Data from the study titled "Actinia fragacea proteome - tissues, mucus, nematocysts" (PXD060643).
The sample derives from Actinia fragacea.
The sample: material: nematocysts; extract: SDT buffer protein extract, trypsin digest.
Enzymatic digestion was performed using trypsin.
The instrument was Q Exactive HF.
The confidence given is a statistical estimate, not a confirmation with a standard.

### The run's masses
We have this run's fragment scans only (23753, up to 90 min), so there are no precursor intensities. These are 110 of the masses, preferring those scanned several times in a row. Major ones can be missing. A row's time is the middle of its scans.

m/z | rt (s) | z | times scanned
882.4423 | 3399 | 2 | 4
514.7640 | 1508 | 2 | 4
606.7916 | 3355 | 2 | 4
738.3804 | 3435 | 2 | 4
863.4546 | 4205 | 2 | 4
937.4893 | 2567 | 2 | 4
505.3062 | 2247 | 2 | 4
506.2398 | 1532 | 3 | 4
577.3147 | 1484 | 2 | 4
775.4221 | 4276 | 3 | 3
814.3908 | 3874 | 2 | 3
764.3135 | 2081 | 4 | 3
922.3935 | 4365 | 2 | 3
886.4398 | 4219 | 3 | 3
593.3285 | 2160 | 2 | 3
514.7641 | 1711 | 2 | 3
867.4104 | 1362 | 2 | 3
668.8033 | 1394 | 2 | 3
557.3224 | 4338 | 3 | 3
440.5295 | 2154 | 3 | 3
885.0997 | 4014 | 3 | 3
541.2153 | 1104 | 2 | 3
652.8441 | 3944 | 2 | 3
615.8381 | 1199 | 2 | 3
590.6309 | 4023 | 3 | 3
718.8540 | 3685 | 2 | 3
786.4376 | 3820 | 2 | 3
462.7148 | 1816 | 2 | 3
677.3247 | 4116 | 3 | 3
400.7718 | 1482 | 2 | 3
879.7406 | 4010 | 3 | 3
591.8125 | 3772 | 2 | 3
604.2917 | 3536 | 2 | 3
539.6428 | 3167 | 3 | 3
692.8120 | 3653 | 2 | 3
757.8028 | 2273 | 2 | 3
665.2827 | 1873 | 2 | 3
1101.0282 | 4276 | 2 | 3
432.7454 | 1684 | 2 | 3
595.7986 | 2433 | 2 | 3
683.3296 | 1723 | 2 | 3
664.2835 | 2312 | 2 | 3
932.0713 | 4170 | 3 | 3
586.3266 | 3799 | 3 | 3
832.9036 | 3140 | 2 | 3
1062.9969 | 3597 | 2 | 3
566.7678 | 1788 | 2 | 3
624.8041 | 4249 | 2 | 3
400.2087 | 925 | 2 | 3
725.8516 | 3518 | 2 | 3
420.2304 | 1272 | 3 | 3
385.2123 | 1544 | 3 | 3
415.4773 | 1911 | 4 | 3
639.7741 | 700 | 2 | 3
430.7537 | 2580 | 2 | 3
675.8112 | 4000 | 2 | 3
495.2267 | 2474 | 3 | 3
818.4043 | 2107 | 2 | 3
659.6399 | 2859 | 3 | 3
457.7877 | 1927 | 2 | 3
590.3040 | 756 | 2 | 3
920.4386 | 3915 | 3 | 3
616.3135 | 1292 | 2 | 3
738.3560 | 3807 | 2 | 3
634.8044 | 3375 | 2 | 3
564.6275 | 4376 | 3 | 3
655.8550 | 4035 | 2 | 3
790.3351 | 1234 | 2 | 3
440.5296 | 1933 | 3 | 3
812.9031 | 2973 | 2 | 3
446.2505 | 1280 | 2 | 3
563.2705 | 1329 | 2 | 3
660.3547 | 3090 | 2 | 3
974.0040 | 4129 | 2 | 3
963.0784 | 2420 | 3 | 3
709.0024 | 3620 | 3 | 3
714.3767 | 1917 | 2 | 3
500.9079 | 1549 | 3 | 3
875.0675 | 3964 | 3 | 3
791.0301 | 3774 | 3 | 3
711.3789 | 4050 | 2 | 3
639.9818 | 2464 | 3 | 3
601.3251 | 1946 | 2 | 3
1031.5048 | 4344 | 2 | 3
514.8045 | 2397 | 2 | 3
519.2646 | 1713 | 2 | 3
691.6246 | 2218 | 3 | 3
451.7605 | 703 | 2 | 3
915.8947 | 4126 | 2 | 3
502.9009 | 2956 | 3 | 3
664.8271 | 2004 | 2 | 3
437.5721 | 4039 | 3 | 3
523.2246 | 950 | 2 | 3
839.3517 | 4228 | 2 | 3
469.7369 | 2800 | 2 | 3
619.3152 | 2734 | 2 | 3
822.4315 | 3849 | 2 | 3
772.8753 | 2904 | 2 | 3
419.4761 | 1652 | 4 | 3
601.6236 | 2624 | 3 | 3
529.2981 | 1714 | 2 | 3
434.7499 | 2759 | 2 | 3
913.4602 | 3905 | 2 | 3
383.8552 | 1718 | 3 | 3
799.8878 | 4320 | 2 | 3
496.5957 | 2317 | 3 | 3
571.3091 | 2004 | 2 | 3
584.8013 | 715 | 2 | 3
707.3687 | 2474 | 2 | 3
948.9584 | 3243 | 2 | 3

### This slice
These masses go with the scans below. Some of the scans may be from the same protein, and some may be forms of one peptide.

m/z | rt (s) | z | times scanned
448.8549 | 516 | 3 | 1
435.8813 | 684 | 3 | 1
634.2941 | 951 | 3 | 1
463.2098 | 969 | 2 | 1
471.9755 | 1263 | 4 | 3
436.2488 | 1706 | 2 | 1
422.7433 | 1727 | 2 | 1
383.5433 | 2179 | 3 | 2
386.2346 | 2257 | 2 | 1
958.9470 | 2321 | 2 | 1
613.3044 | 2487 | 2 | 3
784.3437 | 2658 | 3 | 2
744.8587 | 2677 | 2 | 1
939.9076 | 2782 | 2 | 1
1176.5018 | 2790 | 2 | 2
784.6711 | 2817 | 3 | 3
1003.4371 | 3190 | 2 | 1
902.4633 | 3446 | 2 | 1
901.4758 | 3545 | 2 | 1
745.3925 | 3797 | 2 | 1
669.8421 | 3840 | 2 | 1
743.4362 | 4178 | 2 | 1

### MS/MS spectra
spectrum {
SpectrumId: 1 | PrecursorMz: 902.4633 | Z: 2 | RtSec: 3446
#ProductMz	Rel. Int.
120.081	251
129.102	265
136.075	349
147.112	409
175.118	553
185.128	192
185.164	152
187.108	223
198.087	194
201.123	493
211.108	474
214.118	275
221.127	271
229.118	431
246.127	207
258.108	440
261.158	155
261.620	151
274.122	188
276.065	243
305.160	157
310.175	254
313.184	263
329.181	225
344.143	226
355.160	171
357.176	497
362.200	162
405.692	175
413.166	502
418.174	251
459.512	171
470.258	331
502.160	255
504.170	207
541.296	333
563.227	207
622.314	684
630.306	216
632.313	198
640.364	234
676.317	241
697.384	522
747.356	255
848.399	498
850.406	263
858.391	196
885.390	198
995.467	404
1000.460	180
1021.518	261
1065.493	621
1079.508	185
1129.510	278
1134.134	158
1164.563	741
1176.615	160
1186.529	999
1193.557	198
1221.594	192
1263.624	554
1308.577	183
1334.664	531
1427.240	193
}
Candidate: AADVLAVVSQNNPYSQK, probability 99%
From: Hsp70-binding protein 1 (LOC116298722, A0A6P8I730, Actinia tenebrosa)
What each peak is: 147.112: y(1) +K, 362.200: y(3) +SQ, 622.314: y(5) +PY, 850.406: y(7) +NN, 1065.493: y(9) +SQ, 1164.563: y(10) +V, 1263.624: y(11) +V, 632.313: y(11)++, 1334.664: y(12) +A, 258.108: b(3) +AAD, 357.176: b(4) +V, 470.258: b(5) +L, 541.296: b(6) +A, 640.364: b(7) +V, 129.102: y(1)-H2O, 329.181: a(4), 136.075: immonium Y

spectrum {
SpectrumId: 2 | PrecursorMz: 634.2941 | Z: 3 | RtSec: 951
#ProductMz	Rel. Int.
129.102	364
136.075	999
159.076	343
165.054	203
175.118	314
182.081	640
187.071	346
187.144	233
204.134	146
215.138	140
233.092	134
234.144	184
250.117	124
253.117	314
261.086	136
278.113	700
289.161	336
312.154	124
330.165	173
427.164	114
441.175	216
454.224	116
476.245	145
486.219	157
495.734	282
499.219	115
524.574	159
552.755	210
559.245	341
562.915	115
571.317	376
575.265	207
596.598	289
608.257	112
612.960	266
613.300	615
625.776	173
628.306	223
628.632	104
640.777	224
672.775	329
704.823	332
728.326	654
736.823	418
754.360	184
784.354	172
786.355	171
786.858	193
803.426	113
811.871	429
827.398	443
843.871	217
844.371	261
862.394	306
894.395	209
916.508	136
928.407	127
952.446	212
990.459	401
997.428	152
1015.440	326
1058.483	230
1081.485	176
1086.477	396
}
Candidate: ITDVKEEDSNRYEM[Oxidation]R, probability 99%
From: Uncharacterized protein LOC116286621 (LOC116286621, A0A6P8GZW3, Actinia tenebrosa)
What each peak is: 175.118: y(1) +R, 486.219: y(7)++, 608.257: y(9)++ +ED, 672.775: y(10)++ +E, 736.823: y(11)++ +K, 786.355: y(12)++ +V, 524.574: y(12)+++, 843.871: y(13)++ +D, 562.915: y(13)+++, 894.395: y(14)++ +T, 596.598: y(14)+++, 215.138: b(2) +IT, 330.165: b(3) +D, 454.224: y(7)-CH4SO++, 640.777: y(10)-CH4SO++, 704.823: y(11)-CH4SO++, 754.360: y(12)-CH4SO++, 811.871: y(13)-CH4SO++, 862.394: y(14)-CH4SO++, 312.154: b(3)-H2O, 187.144: a(2), 612.960: precursor-CH4SO+++, 136.075: immonium Y, 786.858: y(12)++ isotope, 844.371: y(13)++ isotope

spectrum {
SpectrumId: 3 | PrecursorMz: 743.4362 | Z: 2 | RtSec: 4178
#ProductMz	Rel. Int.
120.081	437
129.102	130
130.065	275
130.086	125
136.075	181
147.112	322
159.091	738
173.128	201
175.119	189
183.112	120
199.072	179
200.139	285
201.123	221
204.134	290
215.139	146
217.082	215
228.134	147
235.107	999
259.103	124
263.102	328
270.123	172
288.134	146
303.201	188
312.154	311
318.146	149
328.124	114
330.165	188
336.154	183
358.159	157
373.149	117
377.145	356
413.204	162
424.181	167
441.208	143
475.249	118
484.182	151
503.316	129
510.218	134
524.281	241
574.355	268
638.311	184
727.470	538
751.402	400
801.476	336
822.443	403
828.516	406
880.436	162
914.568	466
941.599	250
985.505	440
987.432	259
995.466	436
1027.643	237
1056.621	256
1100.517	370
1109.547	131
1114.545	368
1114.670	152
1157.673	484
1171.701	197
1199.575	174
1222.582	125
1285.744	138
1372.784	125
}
Candidate: ISNGSIINIASIVGK, probability 99%
From: (3R)-3-hydroxyacyl-CoA dehydrogenase (LOC116304234, A0A6P8IUC2, Actinia tenebrosa)
What each peak is: 147.112: y(1) +K, 204.134: y(2) +G, 303.201: y(3) +V, 503.316: y(5) +SI, 574.355: y(6) +A, 801.476: y(8) +NI, 914.568: y(9) +I, 1027.643: y(10) +I, 1114.670: y(11) +S, 1171.701: y(12) +G, 1285.744: y(13) +N, 1372.784: y(14) +S, 201.123: b(2) +IS, 129.102: y(1)-H2O, 130.086: y(1)-NH3, 183.112: b(2)-H2O, 441.208: b(5)-H2O, 173.128: a(2), 259.103: int(SNG)
Probable co-eluting peptide: EGWEYANLFTTR, charge 2, m/z 743.85; its peaks: 175.119: y(1), 373.149: b(3), 524.281: y(4), 822.443: y(7), 985.505: y(8), 1114.545: y(9)

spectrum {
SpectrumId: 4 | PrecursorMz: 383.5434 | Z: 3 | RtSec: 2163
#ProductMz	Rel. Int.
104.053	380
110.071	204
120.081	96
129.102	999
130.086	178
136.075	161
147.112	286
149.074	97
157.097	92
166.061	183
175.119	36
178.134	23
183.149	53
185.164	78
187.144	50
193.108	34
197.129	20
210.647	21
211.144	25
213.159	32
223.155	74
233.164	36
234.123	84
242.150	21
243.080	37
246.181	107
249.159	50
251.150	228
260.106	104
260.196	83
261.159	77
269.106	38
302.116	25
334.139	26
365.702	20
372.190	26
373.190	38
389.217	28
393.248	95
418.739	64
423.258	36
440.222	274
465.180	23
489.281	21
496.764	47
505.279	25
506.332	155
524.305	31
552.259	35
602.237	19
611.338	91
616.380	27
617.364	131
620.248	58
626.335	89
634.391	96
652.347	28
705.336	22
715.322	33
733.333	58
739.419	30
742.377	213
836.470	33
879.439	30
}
Candidate: GVIHMSTYLK, probability 99%
From: Large ribosomal subunit protein eL21 (LOC116291519, A0A6P8HPG1, Actinia tenebrosa)
What each peak is: 147.112: y(1) +K, 260.196: y(2) +L, 423.258: y(3) +Y, 524.305: y(4) +T, 611.338: y(5) +S, 742.377: y(6) +M, 879.439: y(7) +H, 440.222: y(7)++, 496.764: y(8)++ +I, 157.097: b(2) +GV, 130.086: y(1)-NH3, 129.102: a(2), 185.164: int(VI-CO), 213.159: int(VI), 223.155: int(IH-CO), 251.150: int(IH), 269.106: int(HM), 104.053: immonium M, 110.071: immonium H, 136.075: immonium Y

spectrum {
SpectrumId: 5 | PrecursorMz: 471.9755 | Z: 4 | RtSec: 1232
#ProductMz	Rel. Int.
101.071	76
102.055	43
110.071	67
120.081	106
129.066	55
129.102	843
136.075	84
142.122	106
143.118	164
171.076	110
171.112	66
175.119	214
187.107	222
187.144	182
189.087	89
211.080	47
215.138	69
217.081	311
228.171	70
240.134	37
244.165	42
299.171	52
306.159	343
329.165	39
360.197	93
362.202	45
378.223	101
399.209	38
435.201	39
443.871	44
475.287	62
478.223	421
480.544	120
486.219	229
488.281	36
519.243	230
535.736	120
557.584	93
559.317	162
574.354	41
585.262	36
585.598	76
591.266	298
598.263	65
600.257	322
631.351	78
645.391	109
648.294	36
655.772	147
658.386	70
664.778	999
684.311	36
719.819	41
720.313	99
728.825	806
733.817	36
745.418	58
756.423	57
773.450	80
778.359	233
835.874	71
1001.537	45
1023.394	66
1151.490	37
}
Against scan 2, this peptide measures about 15.99 Da lighter. Recurring here: that scan's b(2) and y(1). Moved by the same mass, divided by the ion's charge: that scan's y(7)++ to 478.223, y(9)++ to 600.257, y(10)++ to 664.778, y(11)++ to 728.825, y(12)++ to 778.359.
Candidate: ITDVKEEDSNRYEMR, probability 99%
From: Uncharacterized protein LOC116286621 (LOC116286621, A0A6P8GZW3, Actinia tenebrosa)
What each peak is: 175.119: y(1) +R, 306.159: y(2) +M, 435.201: y(3) +E, 598.263: y(4) +Y, 478.223: y(7)++ +SNR, 535.736: y(8)++ +D, 600.257: y(9)++ +E, 664.778: y(10)++ +E, 728.825: y(11)++ +K, 486.219: y(11)+++, 778.359: y(12)++ +V, 519.243: y(12)+++, 835.874: y(13)++ +D, 557.584: y(13)+++, 591.266: y(14)+++ +T, 215.138: b(2) +IT, 655.772: y(10)-H2O++, 719.819: y(11)-H2O++, 720.313: y(11)-NH3++, 187.144: a(2), 189.087: int(TD-CO), 217.081: int(TD), 228.171: int(VK), 102.055: immonium E, 136.075: immonium Y

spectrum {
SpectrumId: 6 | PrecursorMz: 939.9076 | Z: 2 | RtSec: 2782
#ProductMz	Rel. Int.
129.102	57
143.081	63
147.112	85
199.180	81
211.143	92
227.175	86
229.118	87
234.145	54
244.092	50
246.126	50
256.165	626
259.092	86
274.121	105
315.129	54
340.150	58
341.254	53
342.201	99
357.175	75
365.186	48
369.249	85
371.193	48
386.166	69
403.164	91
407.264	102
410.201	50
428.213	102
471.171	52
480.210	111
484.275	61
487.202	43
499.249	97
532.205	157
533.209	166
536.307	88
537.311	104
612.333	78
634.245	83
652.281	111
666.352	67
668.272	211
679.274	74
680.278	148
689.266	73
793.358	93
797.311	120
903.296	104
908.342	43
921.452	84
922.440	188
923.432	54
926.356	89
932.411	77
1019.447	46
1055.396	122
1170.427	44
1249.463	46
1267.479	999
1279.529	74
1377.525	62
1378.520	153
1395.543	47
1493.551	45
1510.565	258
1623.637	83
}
Candidate: AAILDQPDEEEGMDMSK, probability 99%
From: Fibronectin type III domain-containing protein-like (LOC116286544, A0A6P8GZP3, Actinia tenebrosa)
What each peak is: 147.112: y(1) +K, 234.145: y(2) +S, 365.186: y(3) +M, 480.210: y(4) +D, 668.272: y(6) +GM, 797.311: y(7) +E, 926.356: y(8) +E, 1055.396: y(9) +E, 1170.427: y(10) +D, 1267.479: y(11) +P, 634.245: y(11)++, 1395.543: y(12) +Q, 1510.565: y(13) +D, 1623.637: y(14) +L, 143.081: b(2) +AA, 256.165: b(3) +I, 369.249: b(4) +L, 484.275: b(5) +D, 612.333: b(6) +Q, 129.102: y(1)-H2O, 908.342: y(8)-H2O, 1249.463: y(11)-H2O, 1377.525: y(12)-H2O, 1378.520: y(12)-NH3, 689.266: y(12)-H2O++, 1493.551: y(13)-NH3, 341.254: a(4), 199.180: int(IL-CO), 227.175: int(IL), 229.118: int(LD), 244.092: int(DQ), 259.092: int(EE), 342.201: int(ILD), 357.175: int(LDQ), 471.171: int(PDEE)

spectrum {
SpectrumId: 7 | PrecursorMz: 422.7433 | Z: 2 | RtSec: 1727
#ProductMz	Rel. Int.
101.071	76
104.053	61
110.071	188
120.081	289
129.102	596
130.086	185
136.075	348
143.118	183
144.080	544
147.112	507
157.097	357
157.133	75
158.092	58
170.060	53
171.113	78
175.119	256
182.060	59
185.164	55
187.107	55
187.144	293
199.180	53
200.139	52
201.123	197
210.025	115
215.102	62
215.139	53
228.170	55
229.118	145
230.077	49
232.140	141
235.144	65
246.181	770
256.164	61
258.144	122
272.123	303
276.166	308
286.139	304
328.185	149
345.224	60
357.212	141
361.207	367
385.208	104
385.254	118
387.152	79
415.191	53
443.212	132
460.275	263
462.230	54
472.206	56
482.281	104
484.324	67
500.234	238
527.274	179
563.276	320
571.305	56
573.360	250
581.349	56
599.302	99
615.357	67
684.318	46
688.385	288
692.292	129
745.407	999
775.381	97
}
Candidate: VGDIVDVK, probability 99%
From: Large ribosomal subunit protein eL21 (LOC116291519, A0A6P8HPG1, Actinia tenebrosa)
What each peak is: 147.112: y(1) +K, 246.181: y(2) +V, 361.207: y(3) +D, 460.275: y(4) +V, 573.360: y(5) +I, 688.385: y(6) +D, 745.407: y(7) +G, 157.097: b(2) +VG, 272.123: b(3) +D, 385.208: b(4) +I, 599.302: b(6) +VD, 130.086: y(1)-NH3, 228.170: y(2)-H2O, 129.102: a(2), 357.212: a(4), 571.305: a(6), 187.107: int(VD-CO), 201.123: int(DI-CO), 215.102: int(VD), 229.118: int(DI), 286.139: int(GDI), 328.185: int(DIV), 443.212: int(DIVD)

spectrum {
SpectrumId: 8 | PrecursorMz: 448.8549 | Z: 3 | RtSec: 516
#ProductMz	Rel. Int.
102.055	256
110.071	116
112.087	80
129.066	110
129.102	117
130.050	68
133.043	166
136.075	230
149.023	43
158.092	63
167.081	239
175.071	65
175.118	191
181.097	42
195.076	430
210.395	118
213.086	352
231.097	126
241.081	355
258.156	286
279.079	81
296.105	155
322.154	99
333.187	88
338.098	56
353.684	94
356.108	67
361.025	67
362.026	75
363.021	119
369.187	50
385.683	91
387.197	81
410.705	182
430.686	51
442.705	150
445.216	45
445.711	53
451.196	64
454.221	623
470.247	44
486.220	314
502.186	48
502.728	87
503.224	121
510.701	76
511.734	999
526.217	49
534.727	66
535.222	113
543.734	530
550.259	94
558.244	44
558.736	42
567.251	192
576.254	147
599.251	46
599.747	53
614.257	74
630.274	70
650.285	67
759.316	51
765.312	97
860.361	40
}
Candidate: EEDSNRYEM[Oxidation]R, probability 99%
From: Uncharacterized protein LOC116286621 (LOC116286621, A0A6P8GZW3, Actinia tenebrosa)
What each peak is: 175.118: y(1) +R, 322.154: y(2) +M[Oxidation], 451.196: y(3) +E, 614.257: y(4) +Y, 385.683: y(5)++ +R, 442.705: y(6)++ +N, 486.220: y(7)++ +S, 543.734: y(8)++ +D, 158.092: y(1)-NH3, 258.156: y(2)-CH4SO, 387.197: y(3)-CH4SO, 550.259: y(4)-CH4SO, 353.684: y(5)-CH4SO++, 410.705: y(6)-CH4SO++, 454.221: y(7)-CH4SO++, 511.734: y(8)-CH4SO++, 534.727: y(8)-H2O++, 535.222: y(8)-NH3++, 599.251: y(9)-H2O++, 599.747: y(9)-NH3++, 241.081: b(2)-H2O, 356.108: b(3)-H2O, 102.055: a(1), 231.097: a(2), 112.087: immonium R-NH3, 136.075: immonium Y

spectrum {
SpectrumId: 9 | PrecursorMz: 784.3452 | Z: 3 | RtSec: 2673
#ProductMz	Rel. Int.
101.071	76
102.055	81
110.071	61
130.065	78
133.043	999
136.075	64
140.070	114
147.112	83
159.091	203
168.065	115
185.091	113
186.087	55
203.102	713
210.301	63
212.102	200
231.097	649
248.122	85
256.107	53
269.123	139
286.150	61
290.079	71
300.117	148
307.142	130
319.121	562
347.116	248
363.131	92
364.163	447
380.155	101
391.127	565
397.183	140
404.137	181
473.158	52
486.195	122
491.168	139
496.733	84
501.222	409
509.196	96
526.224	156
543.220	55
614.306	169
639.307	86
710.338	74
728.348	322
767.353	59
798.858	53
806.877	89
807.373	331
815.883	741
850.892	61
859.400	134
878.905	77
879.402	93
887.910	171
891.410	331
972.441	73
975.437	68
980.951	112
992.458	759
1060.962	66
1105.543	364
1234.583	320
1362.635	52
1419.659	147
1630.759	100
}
Candidate: TEC[Carbamidomethyl]WGSPNGQEITYNLHGC[Carbamidomethyl]K, probability 99%
From: Uncharacterized protein LOC116286621 (LOC116286621, A0A6P8GZW3, Actinia tenebrosa)
What each peak is: 147.112: y(1) +K, 307.142: y(2) +C[Carbamidomethyl], 364.163: y(3) +G, 501.222: y(4) +H, 614.306: y(5) +L, 728.348: y(6) +N, 891.410: y(7) +Y, 992.458: y(8) +T, 496.733: y(8)++, 1105.543: y(9) +I, 1234.583: y(10) +E, 1362.635: y(11) +Q, 1419.659: y(12) +G, 710.338: y(12)++, 767.353: y(13)++ +N, 1630.759: y(14) +P, 815.883: y(14)++, 859.400: y(15)++ +S, 887.910: y(16)++ +G, 980.951: y(17)++ +W, 1060.962: y(18)++ +C[Carbamidomethyl], 231.097: b(2) +TE, 391.127: b(3) +C[Carbamidomethyl], 975.437: y(8)-NH3, 806.877: y(14)-H2O++, 807.373: y(14)-NH3++, 850.892: y(15)-NH3++, 878.905: y(16)-H2O++, 879.402: y(16)-NH3++, 972.441: y(17)-NH3++, 203.102: a(2), 363.131: a(3), 185.091: int(SP), 186.087: int(GQ), 212.102: int(PN), 269.123: int(PNG), 290.079: int(EC[Carbamidomethyl]), 319.121: int(C[Carbamidomethyl]W-CO), 347.116: int(C[Carbamidomethyl]W), 397.183: int(PNGQ), 404.137: int(C[Carbamidomethyl]WG), 491.168: int(C[Carbamidomethyl]WGS), 526.224: int(PNGQE), 639.307: int(PNGQEI), 101.071: immonium Q, 102.055: immonium E, 110.071: immonium H, 133.043: immonium C(cam), 136.075: immonium Y, 159.091: immonium W

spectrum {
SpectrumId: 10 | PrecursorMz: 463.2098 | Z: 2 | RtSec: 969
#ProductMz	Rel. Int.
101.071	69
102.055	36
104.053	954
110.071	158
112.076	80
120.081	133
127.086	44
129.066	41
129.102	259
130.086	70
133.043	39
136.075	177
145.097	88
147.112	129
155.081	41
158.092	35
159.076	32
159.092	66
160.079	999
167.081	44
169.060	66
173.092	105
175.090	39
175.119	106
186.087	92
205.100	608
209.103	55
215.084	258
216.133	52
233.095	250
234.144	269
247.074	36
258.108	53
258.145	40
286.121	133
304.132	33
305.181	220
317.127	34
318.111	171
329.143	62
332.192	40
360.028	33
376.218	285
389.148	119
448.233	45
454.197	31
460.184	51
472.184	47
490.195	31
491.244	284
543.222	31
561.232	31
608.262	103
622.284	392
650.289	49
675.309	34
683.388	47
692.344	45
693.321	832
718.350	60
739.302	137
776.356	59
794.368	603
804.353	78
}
Candidate: MTAMDAASK, probability 99%
From: ATP synthase subunit gamma (LOC116297776, A0A6P8IB12, Actinia tenebrosa)
What each peak is: 147.112: y(1) +K, 234.144: y(2) +S, 305.181: y(3) +A, 376.218: y(4) +A, 491.244: y(5) +D, 622.284: y(6) +M, 693.321: y(7) +A, 794.368: y(8) +T, 233.095: b(2) +MT, 304.132: b(3) +A, 129.102: y(1)-H2O, 130.086: y(1)-NH3, 216.133: y(2)-H2O, 675.309: y(7)-H2O, 776.356: y(8)-H2O, 215.084: b(2)-H2O, 286.121: b(3)-H2O, 205.100: a(2), 145.097: int(TA-CO), 155.081: int(TA-H2O), 159.076: int(AS), 173.092: int(TA), 247.074: int(MD), 258.108: int(DAA), 318.111: int(AMD), 389.148: int(AMDA), 104.053: immonium M

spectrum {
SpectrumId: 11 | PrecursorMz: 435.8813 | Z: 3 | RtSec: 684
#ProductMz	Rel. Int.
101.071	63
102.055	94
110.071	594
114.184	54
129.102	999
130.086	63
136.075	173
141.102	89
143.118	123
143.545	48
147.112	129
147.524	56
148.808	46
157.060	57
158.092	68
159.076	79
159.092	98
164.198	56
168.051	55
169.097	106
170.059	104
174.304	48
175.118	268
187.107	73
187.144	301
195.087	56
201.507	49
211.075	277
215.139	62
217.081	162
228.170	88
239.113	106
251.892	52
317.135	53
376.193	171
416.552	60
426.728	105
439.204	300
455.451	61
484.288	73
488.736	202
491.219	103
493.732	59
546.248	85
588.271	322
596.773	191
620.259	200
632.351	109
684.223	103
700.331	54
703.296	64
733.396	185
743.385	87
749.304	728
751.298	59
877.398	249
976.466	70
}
Against scan 5, the neutral mass is about 579.25 Da lighter. Shared peaks include scan 5's b(2) and y(1). Shifted by that mass, divided by the ion's charge: scan 5's y(11)++ to 439.204 (y(7)++ here), y(12)++ to 488.736 (y(8)++ here), y(13)++ to 546.248 (y(9)++ here).
Candidate: ITDVKEEDSNR, probability 99%
From: Uncharacterized protein LOC116286621 (LOC116286621, A0A6P8GZW3, Actinia tenebrosa)
What each peak is: 175.118: y(1) +R, 376.193: y(3) +SN, 491.219: y(4) +D, 620.259: y(5) +E, 749.304: y(6) +E, 877.398: y(7) +K, 439.204: y(7)++, 976.466: y(8) +V, 488.736: y(8)++, 546.248: y(9)++ +D, 596.773: y(10)++ +T, 215.139: b(2) +IT, 158.092: y(1)-NH3, 187.144: a(2), 102.055: immonium E

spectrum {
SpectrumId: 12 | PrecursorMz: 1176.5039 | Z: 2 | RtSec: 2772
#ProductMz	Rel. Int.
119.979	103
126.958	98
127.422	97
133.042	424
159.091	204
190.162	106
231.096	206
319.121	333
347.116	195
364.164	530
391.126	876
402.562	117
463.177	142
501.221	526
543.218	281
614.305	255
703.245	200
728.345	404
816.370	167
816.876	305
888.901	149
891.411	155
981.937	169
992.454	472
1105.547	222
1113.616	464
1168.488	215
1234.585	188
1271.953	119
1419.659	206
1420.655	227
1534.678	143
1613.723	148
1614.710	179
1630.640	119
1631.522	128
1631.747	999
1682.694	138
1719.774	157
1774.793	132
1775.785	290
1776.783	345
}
Against scan 9, this peptide measures about 0.98 Da heavier. Shared peaks include scan 9's y(4), y(5), y(6), y(7), y(8), y(9), y(10) and y(12). Moved by the same mass, divided by the ion's charge: scan 9's y(14) to 1631.747, y(14)++ to 816.370.
Candidate: TEC[Carbamidomethyl]WGSPN[Deamidated]GQEITYNLHGC[Carbamidomethyl]K, probability 90% / TEC[Carbamidomethyl]WGSPNGQ[Deamidated]EITYNLHGC[Carbamidomethyl]K, probability 5%
Positional isomers that this scan does not fully resolve.
From: Uncharacterized protein LOC116286621 (LOC116286621, A0A6P8GZW3, Actinia tenebrosa)
What each peak is for the leading candidate: 364.164: y(3) +GC[Carbamidomethyl]K, 501.221: y(4) +H, 614.305: y(5) +L, 728.345: y(6) +N, 891.411: y(7) +Y, 992.454: y(8) +T, 1105.547: y(9) +I, 1234.585: y(10) +E, 1419.659: y(12) +GQ, 1534.678: y(13) +N[Deamidated], 1631.747: y(14) +P, 816.370: y(14)++, 1775.785: y(16) +GS, 231.096: b(2) +TE, 391.126: b(3) +C[Carbamidomethyl], 1613.723: y(14)-H2O, 1614.710: y(14)-NH3, 703.245: b(6)-H2O, 319.121: int(C[Carbamidomethyl]W-CO), 347.116: int(C[Carbamidomethyl]W), 133.042: immonium C(cam), 159.091: immonium W, 816.876: y(14)++ isotope, 1420.655: y(12) isotope, 1776.783: y(16) isotope

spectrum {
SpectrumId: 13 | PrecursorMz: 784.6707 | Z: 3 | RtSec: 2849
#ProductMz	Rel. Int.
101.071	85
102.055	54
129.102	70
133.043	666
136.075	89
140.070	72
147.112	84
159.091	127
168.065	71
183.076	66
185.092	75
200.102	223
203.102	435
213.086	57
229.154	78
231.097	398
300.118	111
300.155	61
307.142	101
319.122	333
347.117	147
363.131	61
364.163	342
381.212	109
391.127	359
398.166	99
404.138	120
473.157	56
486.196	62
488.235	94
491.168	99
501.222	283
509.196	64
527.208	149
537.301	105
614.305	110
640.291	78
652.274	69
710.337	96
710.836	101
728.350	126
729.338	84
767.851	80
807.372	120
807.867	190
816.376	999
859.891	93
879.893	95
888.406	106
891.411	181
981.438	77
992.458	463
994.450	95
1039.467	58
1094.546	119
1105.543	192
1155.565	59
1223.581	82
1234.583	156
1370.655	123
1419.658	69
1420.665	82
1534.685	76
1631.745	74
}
The same neutral mass as scan 12, in a different charge state. Shared peaks include scan 12's y(7), y(8), y(9), y(10), y(12), y(13), y(14) and y(14)++.
Candidate: TEC[Carbamidomethyl]WGSPN[Deamidated]GQEITYNLHGC[Carbamidomethyl]K, probability 98%
From: Uncharacterized protein LOC116286621 (LOC116286621, A0A6P8GZW3, Actinia tenebrosa)
What each peak is: 147.112: y(1) +K, 307.142: y(2) +C[Carbamidomethyl], 364.163: y(3) +G, 501.222: y(4) +H, 614.305: y(5) +L, 728.350: y(6) +N, 891.411: y(7) +Y, 992.458: y(8) +T, 1105.543: y(9) +I, 1234.583: y(10) +E, 1419.658: y(12) +GQ, 710.337: y(12)++, 1534.685: y(13) +N[Deamidated], 767.851: y(13)++, 1631.745: y(14) +P, 816.376: y(14)++, 859.891: y(15)++ +S, 888.406: y(16)++ +G, 981.438: y(17)++ +W, 231.097: b(2) +TE, 391.127: b(3) +C[Carbamidomethyl], 129.102: y(1)-H2O, 807.372: y(14)-H2O++, 807.867: y(14)-NH3++, 879.893: y(16)-NH3++, 213.086: b(2)-H2O, 203.102: a(2), 363.131: a(3), 185.092: int(SP), 300.118: int(SPN[Deamidated]), 319.122: int(C[Carbamidomethyl]W-CO), 347.117: int(C[Carbamidomethyl]W), 398.166: int(PN[Deamidated]GQ), 404.138: int(C[Carbamidomethyl]WG), 491.168: int(C[Carbamidomethyl]WGS), 527.208: int(PN[Deamidated]GQE), 640.291: int(PN[Deamidated]GQEI), 101.071: immonium Q, 102.055: immonium E, 133.043: immonium C(cam), 136.075: immonium Y, 159.091: immonium W, 710.836: y(12)++ isotope, 1420.665: y(12) isotope

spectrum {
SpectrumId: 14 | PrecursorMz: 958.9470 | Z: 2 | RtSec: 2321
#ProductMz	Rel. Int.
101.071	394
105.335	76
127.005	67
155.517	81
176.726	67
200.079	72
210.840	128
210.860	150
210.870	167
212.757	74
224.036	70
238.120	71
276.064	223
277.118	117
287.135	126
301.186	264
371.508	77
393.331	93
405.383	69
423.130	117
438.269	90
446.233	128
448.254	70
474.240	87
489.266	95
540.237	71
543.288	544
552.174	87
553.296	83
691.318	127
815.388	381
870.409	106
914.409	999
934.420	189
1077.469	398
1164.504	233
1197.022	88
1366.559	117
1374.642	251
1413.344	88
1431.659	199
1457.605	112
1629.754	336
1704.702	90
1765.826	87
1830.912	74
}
Candidate: SAQPTGPLSYPC[Carbamidomethyl]NPPSSR isolated at M+1, probability 90%
From: Forkhead box protein L2 (LOC116298773, A0A6P8IC08, Actinia tenebrosa)
What each peak is: 446.233: y(4), 543.288: y(5) +P, 914.409: y(8) +PC[Carbamidomethyl]N, 1077.469: y(9) +Y, 1164.504: y(10) +S, 1374.642: y(12) +PL, 1431.659: y(13) +G, 1629.754: y(15) +PT, 815.388: y(15)++, 287.135: b(3) +SAQ, 870.409: y(16)-H2O++, 553.296: int(PTGPLS), 101.071: immonium Q

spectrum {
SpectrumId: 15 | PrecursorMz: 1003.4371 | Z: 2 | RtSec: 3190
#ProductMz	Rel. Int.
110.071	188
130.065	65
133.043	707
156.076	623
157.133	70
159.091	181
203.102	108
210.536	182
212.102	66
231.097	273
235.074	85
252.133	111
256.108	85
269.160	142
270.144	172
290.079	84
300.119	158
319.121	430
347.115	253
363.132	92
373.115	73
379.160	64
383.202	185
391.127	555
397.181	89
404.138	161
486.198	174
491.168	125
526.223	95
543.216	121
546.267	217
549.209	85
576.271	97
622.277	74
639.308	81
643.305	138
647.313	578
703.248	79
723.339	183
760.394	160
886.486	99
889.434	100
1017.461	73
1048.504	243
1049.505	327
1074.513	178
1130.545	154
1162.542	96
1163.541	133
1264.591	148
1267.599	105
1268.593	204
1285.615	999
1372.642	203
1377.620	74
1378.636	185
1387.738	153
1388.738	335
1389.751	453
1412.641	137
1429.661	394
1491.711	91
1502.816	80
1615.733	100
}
Against scan 9, the neutral mass is about 345.15 Da lighter. Shared peaks include scan 9's b(2) and b(3). Shifted by that mass: that scan's y(5) to 269.160 (y(2) here), y(6) to 383.202 (y(3) here), y(7) to 546.267 (y(4) here), y(8) to 647.313 (y(5) here), y(9) to 760.394 (y(6) here).
Candidate: TEC[Carbamidomethyl]WGSPNGQEITYNLH, probability 99%
From: Uncharacterized protein LOC116286621 (LOC116286621, A0A6P8GZW3, Actinia tenebrosa)
What each peak is: 156.076: y(1) +H, 269.160: y(2) +L, 383.202: y(3) +N, 546.267: y(4) +Y, 647.313: y(5) +T, 760.394: y(6) +I, 889.434: y(7) +E, 1074.513: y(9) +GQ, 1285.615: y(11) +PN, 643.305: y(11)++, 1372.642: y(12) +S, 1429.661: y(13) +G, 1615.733: y(14) +W, 231.097: b(2) +TE, 391.127: b(3) +C[Carbamidomethyl], 1267.599: y(11)-H2O, 1268.593: y(11)-NH3, 1412.641: y(13)-NH3, 373.115: b(3)-H2O, 703.248: b(6)-H2O, 203.102: a(2), 363.132: a(3), 212.102: int(PN), 290.079: int(EC[Carbamidomethyl]), 319.121: int(C[Carbamidomethyl]W-CO), 347.115: int(C[Carbamidomethyl]W), 379.160: int(TYN), 397.181: int(PNGQ), 404.138: int(C[Carbamidomethyl]WG), 491.168: int(C[Carbamidomethyl]WGS), 526.223: int(PNGQE), 639.308: int(PNGQEI), 110.071: immonium H, 133.043: immonium C(cam), 159.091: immonium W

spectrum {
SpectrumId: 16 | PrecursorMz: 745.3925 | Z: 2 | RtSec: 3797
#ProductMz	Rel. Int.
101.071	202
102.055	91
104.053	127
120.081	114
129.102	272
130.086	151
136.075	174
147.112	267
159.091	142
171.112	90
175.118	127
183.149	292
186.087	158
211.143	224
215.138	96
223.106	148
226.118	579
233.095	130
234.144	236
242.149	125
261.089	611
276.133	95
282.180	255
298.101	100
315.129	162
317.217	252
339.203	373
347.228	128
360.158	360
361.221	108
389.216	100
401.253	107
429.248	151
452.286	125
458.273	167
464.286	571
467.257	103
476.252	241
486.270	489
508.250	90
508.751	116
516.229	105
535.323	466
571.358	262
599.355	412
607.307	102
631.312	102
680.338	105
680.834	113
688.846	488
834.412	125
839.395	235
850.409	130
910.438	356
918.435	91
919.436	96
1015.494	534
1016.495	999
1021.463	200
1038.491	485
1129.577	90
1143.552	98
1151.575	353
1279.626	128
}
Candidate: IPQIQATMMELSK, probability 99%
From: Charged multivesicular body protein 3-like (LOC116292600, A0A6P8HLL0, Actinia tenebrosa)
What each peak is: 147.112: y(1) +K, 234.144: y(2) +S, 347.228: y(3) +L, 607.307: y(5) +ME, 839.395: y(7) +TM, 910.438: y(8) +A, 1038.491: y(9) +Q, 1151.575: y(10) +I, 1279.626: y(11) +Q, 688.846: y(12)++ +P, 211.143: b(2) +IP, 339.203: b(3) +Q, 452.286: b(4) +I, 1143.552: b(10), 129.102: y(1)-H2O, 130.086: y(1)-NH3, 1021.463: y(9)-NH3, 631.312: y(11)-H2O++, 680.338: y(12)-NH3++, 183.149: a(2), 467.257: int(PQIQ), 101.071: immonium Q, 102.055: immonium E, 104.053: immonium M, 680.834: y(12)-NH3++ isotope

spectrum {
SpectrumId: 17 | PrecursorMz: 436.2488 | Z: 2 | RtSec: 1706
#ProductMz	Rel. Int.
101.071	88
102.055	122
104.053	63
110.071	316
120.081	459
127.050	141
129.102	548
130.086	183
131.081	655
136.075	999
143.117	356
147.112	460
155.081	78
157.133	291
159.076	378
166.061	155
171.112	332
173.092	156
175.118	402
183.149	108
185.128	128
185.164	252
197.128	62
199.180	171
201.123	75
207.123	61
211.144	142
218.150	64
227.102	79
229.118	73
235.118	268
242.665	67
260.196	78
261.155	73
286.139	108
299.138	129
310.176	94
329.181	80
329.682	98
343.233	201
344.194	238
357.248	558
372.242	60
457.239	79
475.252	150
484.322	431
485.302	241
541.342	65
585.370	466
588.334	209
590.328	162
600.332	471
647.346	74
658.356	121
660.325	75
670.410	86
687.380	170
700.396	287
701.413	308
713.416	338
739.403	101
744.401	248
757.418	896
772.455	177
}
Candidate: SALDGAPLK, probability 99%
From: Cell wall protein IFF6-like (LOC116299667, A0A6P8IAK3, Actinia tenebrosa)
What each peak is: 147.112: y(1) +K, 260.196: y(2) +L, 357.248: y(3) +P, 485.302: y(5) +GA, 600.332: y(6) +D, 713.416: y(7) +L, 159.076: b(2) +SA, 129.102: y(1)-H2O, 130.086: y(1)-NH3, 131.081: a(2), 286.139: int(LDG)

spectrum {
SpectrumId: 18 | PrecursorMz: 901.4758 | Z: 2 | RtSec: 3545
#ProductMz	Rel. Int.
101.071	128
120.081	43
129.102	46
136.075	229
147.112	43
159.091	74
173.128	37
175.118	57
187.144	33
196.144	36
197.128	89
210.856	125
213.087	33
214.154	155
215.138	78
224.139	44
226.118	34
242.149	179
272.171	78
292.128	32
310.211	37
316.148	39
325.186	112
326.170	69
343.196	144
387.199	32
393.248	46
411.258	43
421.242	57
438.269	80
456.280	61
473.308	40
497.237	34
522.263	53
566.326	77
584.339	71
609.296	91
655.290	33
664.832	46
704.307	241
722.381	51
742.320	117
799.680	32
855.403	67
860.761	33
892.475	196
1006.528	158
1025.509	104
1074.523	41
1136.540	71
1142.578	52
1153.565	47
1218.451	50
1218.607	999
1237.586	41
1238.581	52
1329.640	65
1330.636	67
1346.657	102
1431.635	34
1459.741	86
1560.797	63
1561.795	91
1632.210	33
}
Candidate: QLTLQPDNGLISSYPR, probability 99%
From: Forkhead box protein L2 (LOC116298773, A0A6P8IC08, Actinia tenebrosa)
What each peak is: 175.118: y(1) +R, 272.171: y(2) +P, 522.263: y(4) +SY, 609.296: y(5) +S, 722.381: y(6) +I, 1006.528: y(9) +NGL, 1218.607: y(11) +PD, 1346.657: y(12) +Q, 1459.741: y(13) +L, 1560.797: y(14) +T, 242.149: b(2) +QL, 343.196: b(3) +T, 456.280: b(4) +L, 584.339: b(5) +Q, 1329.640: y(12)-NH3, 664.832: y(12)-H2O++, 224.139: b(2)-H2O, 325.186: b(3)-H2O, 326.170: b(3)-NH3, 438.269: b(4)-H2O, 566.326: b(5)-H2O, 101.071: a(1), 214.154: a(2), 187.144: int(LT-CO), 197.128: int(LT-H2O), 213.087: int(PD), 215.138: int(LT), 226.118: int(QP), 497.237: int(PDNGL), 136.075: immonium Y, 1330.636: y(12)-NH3 isotope, 1561.795: y(14) isotope

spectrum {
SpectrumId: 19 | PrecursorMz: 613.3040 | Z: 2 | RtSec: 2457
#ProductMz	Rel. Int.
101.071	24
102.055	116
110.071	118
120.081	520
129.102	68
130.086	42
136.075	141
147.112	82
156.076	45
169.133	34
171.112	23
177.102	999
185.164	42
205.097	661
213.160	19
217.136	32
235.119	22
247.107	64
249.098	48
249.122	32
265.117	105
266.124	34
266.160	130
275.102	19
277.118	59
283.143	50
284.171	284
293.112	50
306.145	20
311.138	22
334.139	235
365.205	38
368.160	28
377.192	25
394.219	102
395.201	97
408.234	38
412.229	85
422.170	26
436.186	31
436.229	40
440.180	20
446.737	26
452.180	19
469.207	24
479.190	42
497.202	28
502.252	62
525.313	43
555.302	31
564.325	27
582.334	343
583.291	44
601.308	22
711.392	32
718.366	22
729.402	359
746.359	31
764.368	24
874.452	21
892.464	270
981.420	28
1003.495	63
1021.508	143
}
Candidate: GFEYFGIQHK, probability 99%
From: Uncharacterized protein LOC116286621 (LOC116286621, A0A6P8GZW3, Actinia tenebrosa)
What each peak is: 147.112: y(1) +K, 284.171: y(2) +H, 412.229: y(3) +Q, 525.313: y(4) +I, 582.334: y(5) +G, 729.402: y(6) +F, 365.205: y(6)++, 892.464: y(7) +Y, 446.737: y(7)++, 1021.508: y(8) +E, 205.097: b(2) +GF, 334.139: b(3) +E, 497.202: b(4) +Y, 129.102: y(1)-H2O, 130.086: y(1)-NH3, 266.160: y(2)-H2O, 394.219: y(3)-H2O, 395.201: y(3)-NH3, 1003.495: y(8)-H2O, 502.252: y(8)-H2O++, 479.190: b(4)-H2O, 177.102: a(2), 306.145: a(3), 469.207: a(4), 171.112: int(GI), 249.122: int(FE-CO), 265.117: int(EY-CO), 266.124: int(QH), 275.102: int(EY-H2O), 277.118: int(FE), 283.143: int(YF-CO), 293.112: int(EY), 311.138: int(YF), 368.160: int(YFG), 422.170: int(FEY-H2O), 436.229: int(GIQH), 440.180: int(FEY), 101.071: immonium Q, 102.055: immonium E, 110.071: immonium H, 120.081: immonium F, 136.075: immonium Y

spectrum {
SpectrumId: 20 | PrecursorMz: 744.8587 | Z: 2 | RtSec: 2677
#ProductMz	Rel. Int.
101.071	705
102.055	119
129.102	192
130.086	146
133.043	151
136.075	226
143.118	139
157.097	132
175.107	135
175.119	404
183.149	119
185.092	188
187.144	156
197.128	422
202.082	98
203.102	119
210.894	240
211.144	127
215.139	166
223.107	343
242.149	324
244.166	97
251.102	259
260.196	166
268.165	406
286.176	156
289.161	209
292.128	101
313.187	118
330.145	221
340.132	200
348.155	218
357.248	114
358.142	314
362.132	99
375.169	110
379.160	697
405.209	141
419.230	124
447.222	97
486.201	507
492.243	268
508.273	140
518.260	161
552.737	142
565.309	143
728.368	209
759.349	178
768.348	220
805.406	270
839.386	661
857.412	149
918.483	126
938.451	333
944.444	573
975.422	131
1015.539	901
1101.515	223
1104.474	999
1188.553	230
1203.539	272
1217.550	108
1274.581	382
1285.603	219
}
Candidate: ITAVC[Carbamidomethyl]SEYYIGGR, probability 99%
From: Ras GTPase-activating protein 1-like (LOC116304855, A0A6P8IWU2, Actinia tenebrosa)
What each peak is: 175.119: y(1) +R, 289.161: y(3) +GG, 565.309: y(5) +YI, 728.368: y(6) +Y, 857.412: y(7) +E, 944.444: y(8) +S, 1104.474: y(9) +C[Carbamidomethyl], 552.737: y(9)++, 1203.539: y(10) +V, 1274.581: y(11) +A, 215.139: b(2) +IT, 286.176: b(3) +A, 197.128: b(2)-H2O, 268.165: b(3)-H2O, 187.144: a(2), 102.055: immonium E, 133.043: immonium C(cam), 136.075: immonium Y

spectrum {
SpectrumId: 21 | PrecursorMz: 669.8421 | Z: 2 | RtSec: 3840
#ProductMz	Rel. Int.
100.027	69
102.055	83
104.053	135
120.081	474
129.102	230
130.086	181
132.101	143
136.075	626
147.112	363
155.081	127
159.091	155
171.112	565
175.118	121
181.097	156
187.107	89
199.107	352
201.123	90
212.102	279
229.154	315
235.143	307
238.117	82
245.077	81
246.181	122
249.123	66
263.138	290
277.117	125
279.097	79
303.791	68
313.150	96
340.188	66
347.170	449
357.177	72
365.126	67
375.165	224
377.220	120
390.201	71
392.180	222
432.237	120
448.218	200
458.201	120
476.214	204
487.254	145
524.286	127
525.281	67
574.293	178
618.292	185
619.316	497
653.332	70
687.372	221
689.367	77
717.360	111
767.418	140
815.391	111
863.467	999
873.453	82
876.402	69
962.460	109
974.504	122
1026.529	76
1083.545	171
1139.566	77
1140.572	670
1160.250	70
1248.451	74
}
Candidate: TPGGYPLEFMVK, probability 99%
From: Fibronectin type III domain-containing protein-like (LOC116286544, A0A6P8GZP3, Actinia tenebrosa)
What each peak is: 147.112: y(1) +K, 246.181: y(2) +V, 377.220: y(3) +M, 524.286: y(4) +F, 653.332: y(5) +E, 863.467: y(7) +PL, 432.237: y(7)++, 1026.529: y(8) +Y, 1083.545: y(9) +G, 1140.572: y(10) +G, 619.316: y(11)++ +P, 199.107: b(2) +TP, 313.150: b(4) +GG, 476.214: b(5) +Y, 815.391: b(8) +PLE, 962.460: b(9) +F, 129.102: y(1)-H2O, 130.086: y(1)-NH3, 229.154: y(2)-NH3, 181.097: b(2)-H2O, 238.117: b(3)-H2O, 458.201: b(5)-H2O, 171.112: a(2), 448.218: a(5), 155.081: int(PG), 212.102: int(PGG), 249.123: int(EF-CO), 277.117: int(EF), 340.188: int(PLE), 375.165: int(PGGY), 390.201: int(LEF), 487.254: int(PLEF), 618.292: int(PLEFM), 717.360: int(PLEFMV), 102.055: immonium E, 104.053: immonium M, 120.081: immonium F, 136.075: immonium Y

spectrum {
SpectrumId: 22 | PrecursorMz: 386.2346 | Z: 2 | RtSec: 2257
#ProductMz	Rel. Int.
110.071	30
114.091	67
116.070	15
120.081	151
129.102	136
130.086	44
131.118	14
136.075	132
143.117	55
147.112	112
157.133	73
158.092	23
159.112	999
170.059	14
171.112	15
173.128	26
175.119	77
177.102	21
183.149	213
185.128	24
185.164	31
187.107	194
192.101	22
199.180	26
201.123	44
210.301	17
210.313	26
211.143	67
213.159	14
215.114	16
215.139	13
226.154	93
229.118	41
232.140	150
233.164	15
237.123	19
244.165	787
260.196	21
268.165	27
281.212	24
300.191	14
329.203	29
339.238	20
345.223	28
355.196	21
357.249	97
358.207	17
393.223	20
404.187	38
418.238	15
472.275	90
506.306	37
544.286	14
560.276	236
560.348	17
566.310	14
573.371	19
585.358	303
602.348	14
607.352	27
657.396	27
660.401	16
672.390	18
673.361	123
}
Candidate: SVLDIPK, probability 95%
From: Uncharacterized protein LOC116297509 isoform X1 (LOC116297509, A0A6P8HYZ8, Actinia tenebrosa)
What each peak is: 147.112: y(1) +K, 244.165: y(2) +P, 357.249: y(3) +I, 472.275: y(4) +D, 585.358: y(5) +L, 187.107: b(2) +SV, 300.191: b(3) +L, 129.102: y(1)-H2O, 130.086: y(1)-NH3, 226.154: y(2)-H2O, 339.238: y(3)-H2O, 159.112: a(2), 183.149: int(IP-CO), 185.164: int(VL-CO), 201.123: int(LD-CO), 211.143: int(IP), 213.159: int(VL), 229.118: int(LD)

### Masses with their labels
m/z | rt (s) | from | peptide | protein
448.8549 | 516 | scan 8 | EEDSNRYEM[Oxidation]R | Uncharacterized protein LOC116286621 (A0A6P8GZW3)
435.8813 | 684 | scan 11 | ITDVKEEDSNR | Uncharacterized protein LOC116286621 (A0A6P8GZW3)
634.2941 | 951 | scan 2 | ITDVKEEDSNRYEM[Oxidation]R | Uncharacterized protein LOC116286621 (A0A6P8GZW3)
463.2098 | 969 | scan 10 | MTAMDAASK | ATP synthase subunit gamma (A0A6P8IB12)
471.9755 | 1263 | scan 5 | ITDVKEEDSNRYEMR | Uncharacterized protein LOC116286621 (A0A6P8GZW3)
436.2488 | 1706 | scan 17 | SALDGAPLK | Cell wall protein IFF6-like (A0A6P8IAK3)
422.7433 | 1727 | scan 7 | VGDIVDVK | Large ribosomal subunit protein eL21 (A0A6P8HPG1)
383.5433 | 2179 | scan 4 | GVIHMSTYLK | Large ribosomal subunit protein eL21 (A0A6P8HPG1)
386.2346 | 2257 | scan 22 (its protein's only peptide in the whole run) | SVLDIPK | Uncharacterized protein LOC116297509 isoform X1 (A0A6P8HYZ8) (rests on one peptide)
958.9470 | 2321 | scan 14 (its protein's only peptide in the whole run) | SAQPTGPLSYPC[Carbamidomethyl]NPPSSR isolated at M+1 | Forkhead box protein L2 (A0A6P8IC08) (rests on one peptide)
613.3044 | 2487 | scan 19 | GFEYFGIQHK | Uncharacterized protein LOC116286621 (A0A6P8GZW3)
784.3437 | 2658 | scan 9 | TEC[Carbamidomethyl]WGSPNGQEITYNLHGC[Carbamidomethyl]K | Uncharacterized protein LOC116286621 (A0A6P8GZW3)
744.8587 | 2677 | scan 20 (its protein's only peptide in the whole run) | ITAVC[Carbamidomethyl]SEYYIGGR | Ras GTPase-activating protein 1-like (A0A6P8IWU2) (rests on one peptide)
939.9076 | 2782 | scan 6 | AAILDQPDEEEGMDMSK | Fibronectin type III domain-containing protein-like (A0A6P8GZP3)
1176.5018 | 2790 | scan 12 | TEC[Carbamidomethyl]WGSPN[Deamidated]GQEITYNLHGC[Carbamidomethyl]K (site uncertain) | Uncharacterized protein LOC116286621 (A0A6P8GZW3)
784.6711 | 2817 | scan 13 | TEC[Carbamidomethyl]WGSPN[Deamidated]GQEITYNLHGC[Carbamidomethyl]K | Uncharacterized protein LOC116286621 (A0A6P8GZW3)
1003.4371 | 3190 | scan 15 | TEC[Carbamidomethyl]WGSPNGQEITYNLH | Uncharacterized protein LOC116286621 (A0A6P8GZW3)
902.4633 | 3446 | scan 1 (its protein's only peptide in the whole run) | AADVLAVVSQNNPYSQK | Hsp70-binding protein 1 (A0A6P8I730) (rests on one peptide)
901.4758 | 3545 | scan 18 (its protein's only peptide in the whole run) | QLTLQPDNGLISSYPR | Forkhead box protein L2 (A0A6P8IC08) (rests on one peptide)
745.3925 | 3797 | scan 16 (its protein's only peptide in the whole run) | IPQIQATMMELSK | Charged multivesicular body protein 3-like (A0A6P8HLL0) (rests on one peptide)
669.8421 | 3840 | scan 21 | TPGGYPLEFMVK | Fibronectin type III domain-containing protein-like (A0A6P8GZP3)
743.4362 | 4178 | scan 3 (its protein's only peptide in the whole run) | ISNGSIINIASIVGK | (3R)-3-hydroxyacyl-CoA dehydrogenase (A0A6P8IUC2) (rests on one peptide)

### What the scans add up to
- Scans 2, 5, 8, 9, 11, 12, 13, 15 and 19: 6 peptides of Uncharacterized protein LOC116286621 (LOC116286621, A0A6P8GZW3, Actinia tenebrosa). These scans cover residues 110-124 and 192-221 of its 279 residues.
- Scans 4 and 7: 2 peptides of Large ribosomal subunit protein eL21 (LOC116291519, A0A6P8HPG1, Actinia tenebrosa). These scans cover residues 23-32 and 36-43 of its 160 residues.
- Scans 6 and 21: 2 peptides of Fibronectin type III domain-containing protein-like (LOC116286544, A0A6P8GZP3, Actinia tenebrosa). These scans cover residues 1075-1086 and 1202-1218 of its 1283 residues.
- Scans 14 and 18: 2 peptides of Forkhead box protein L2 (LOC116298773, A0A6P8IC08, Actinia tenebrosa). These scans cover residues 163-178 and 211-228 of its 306 residues.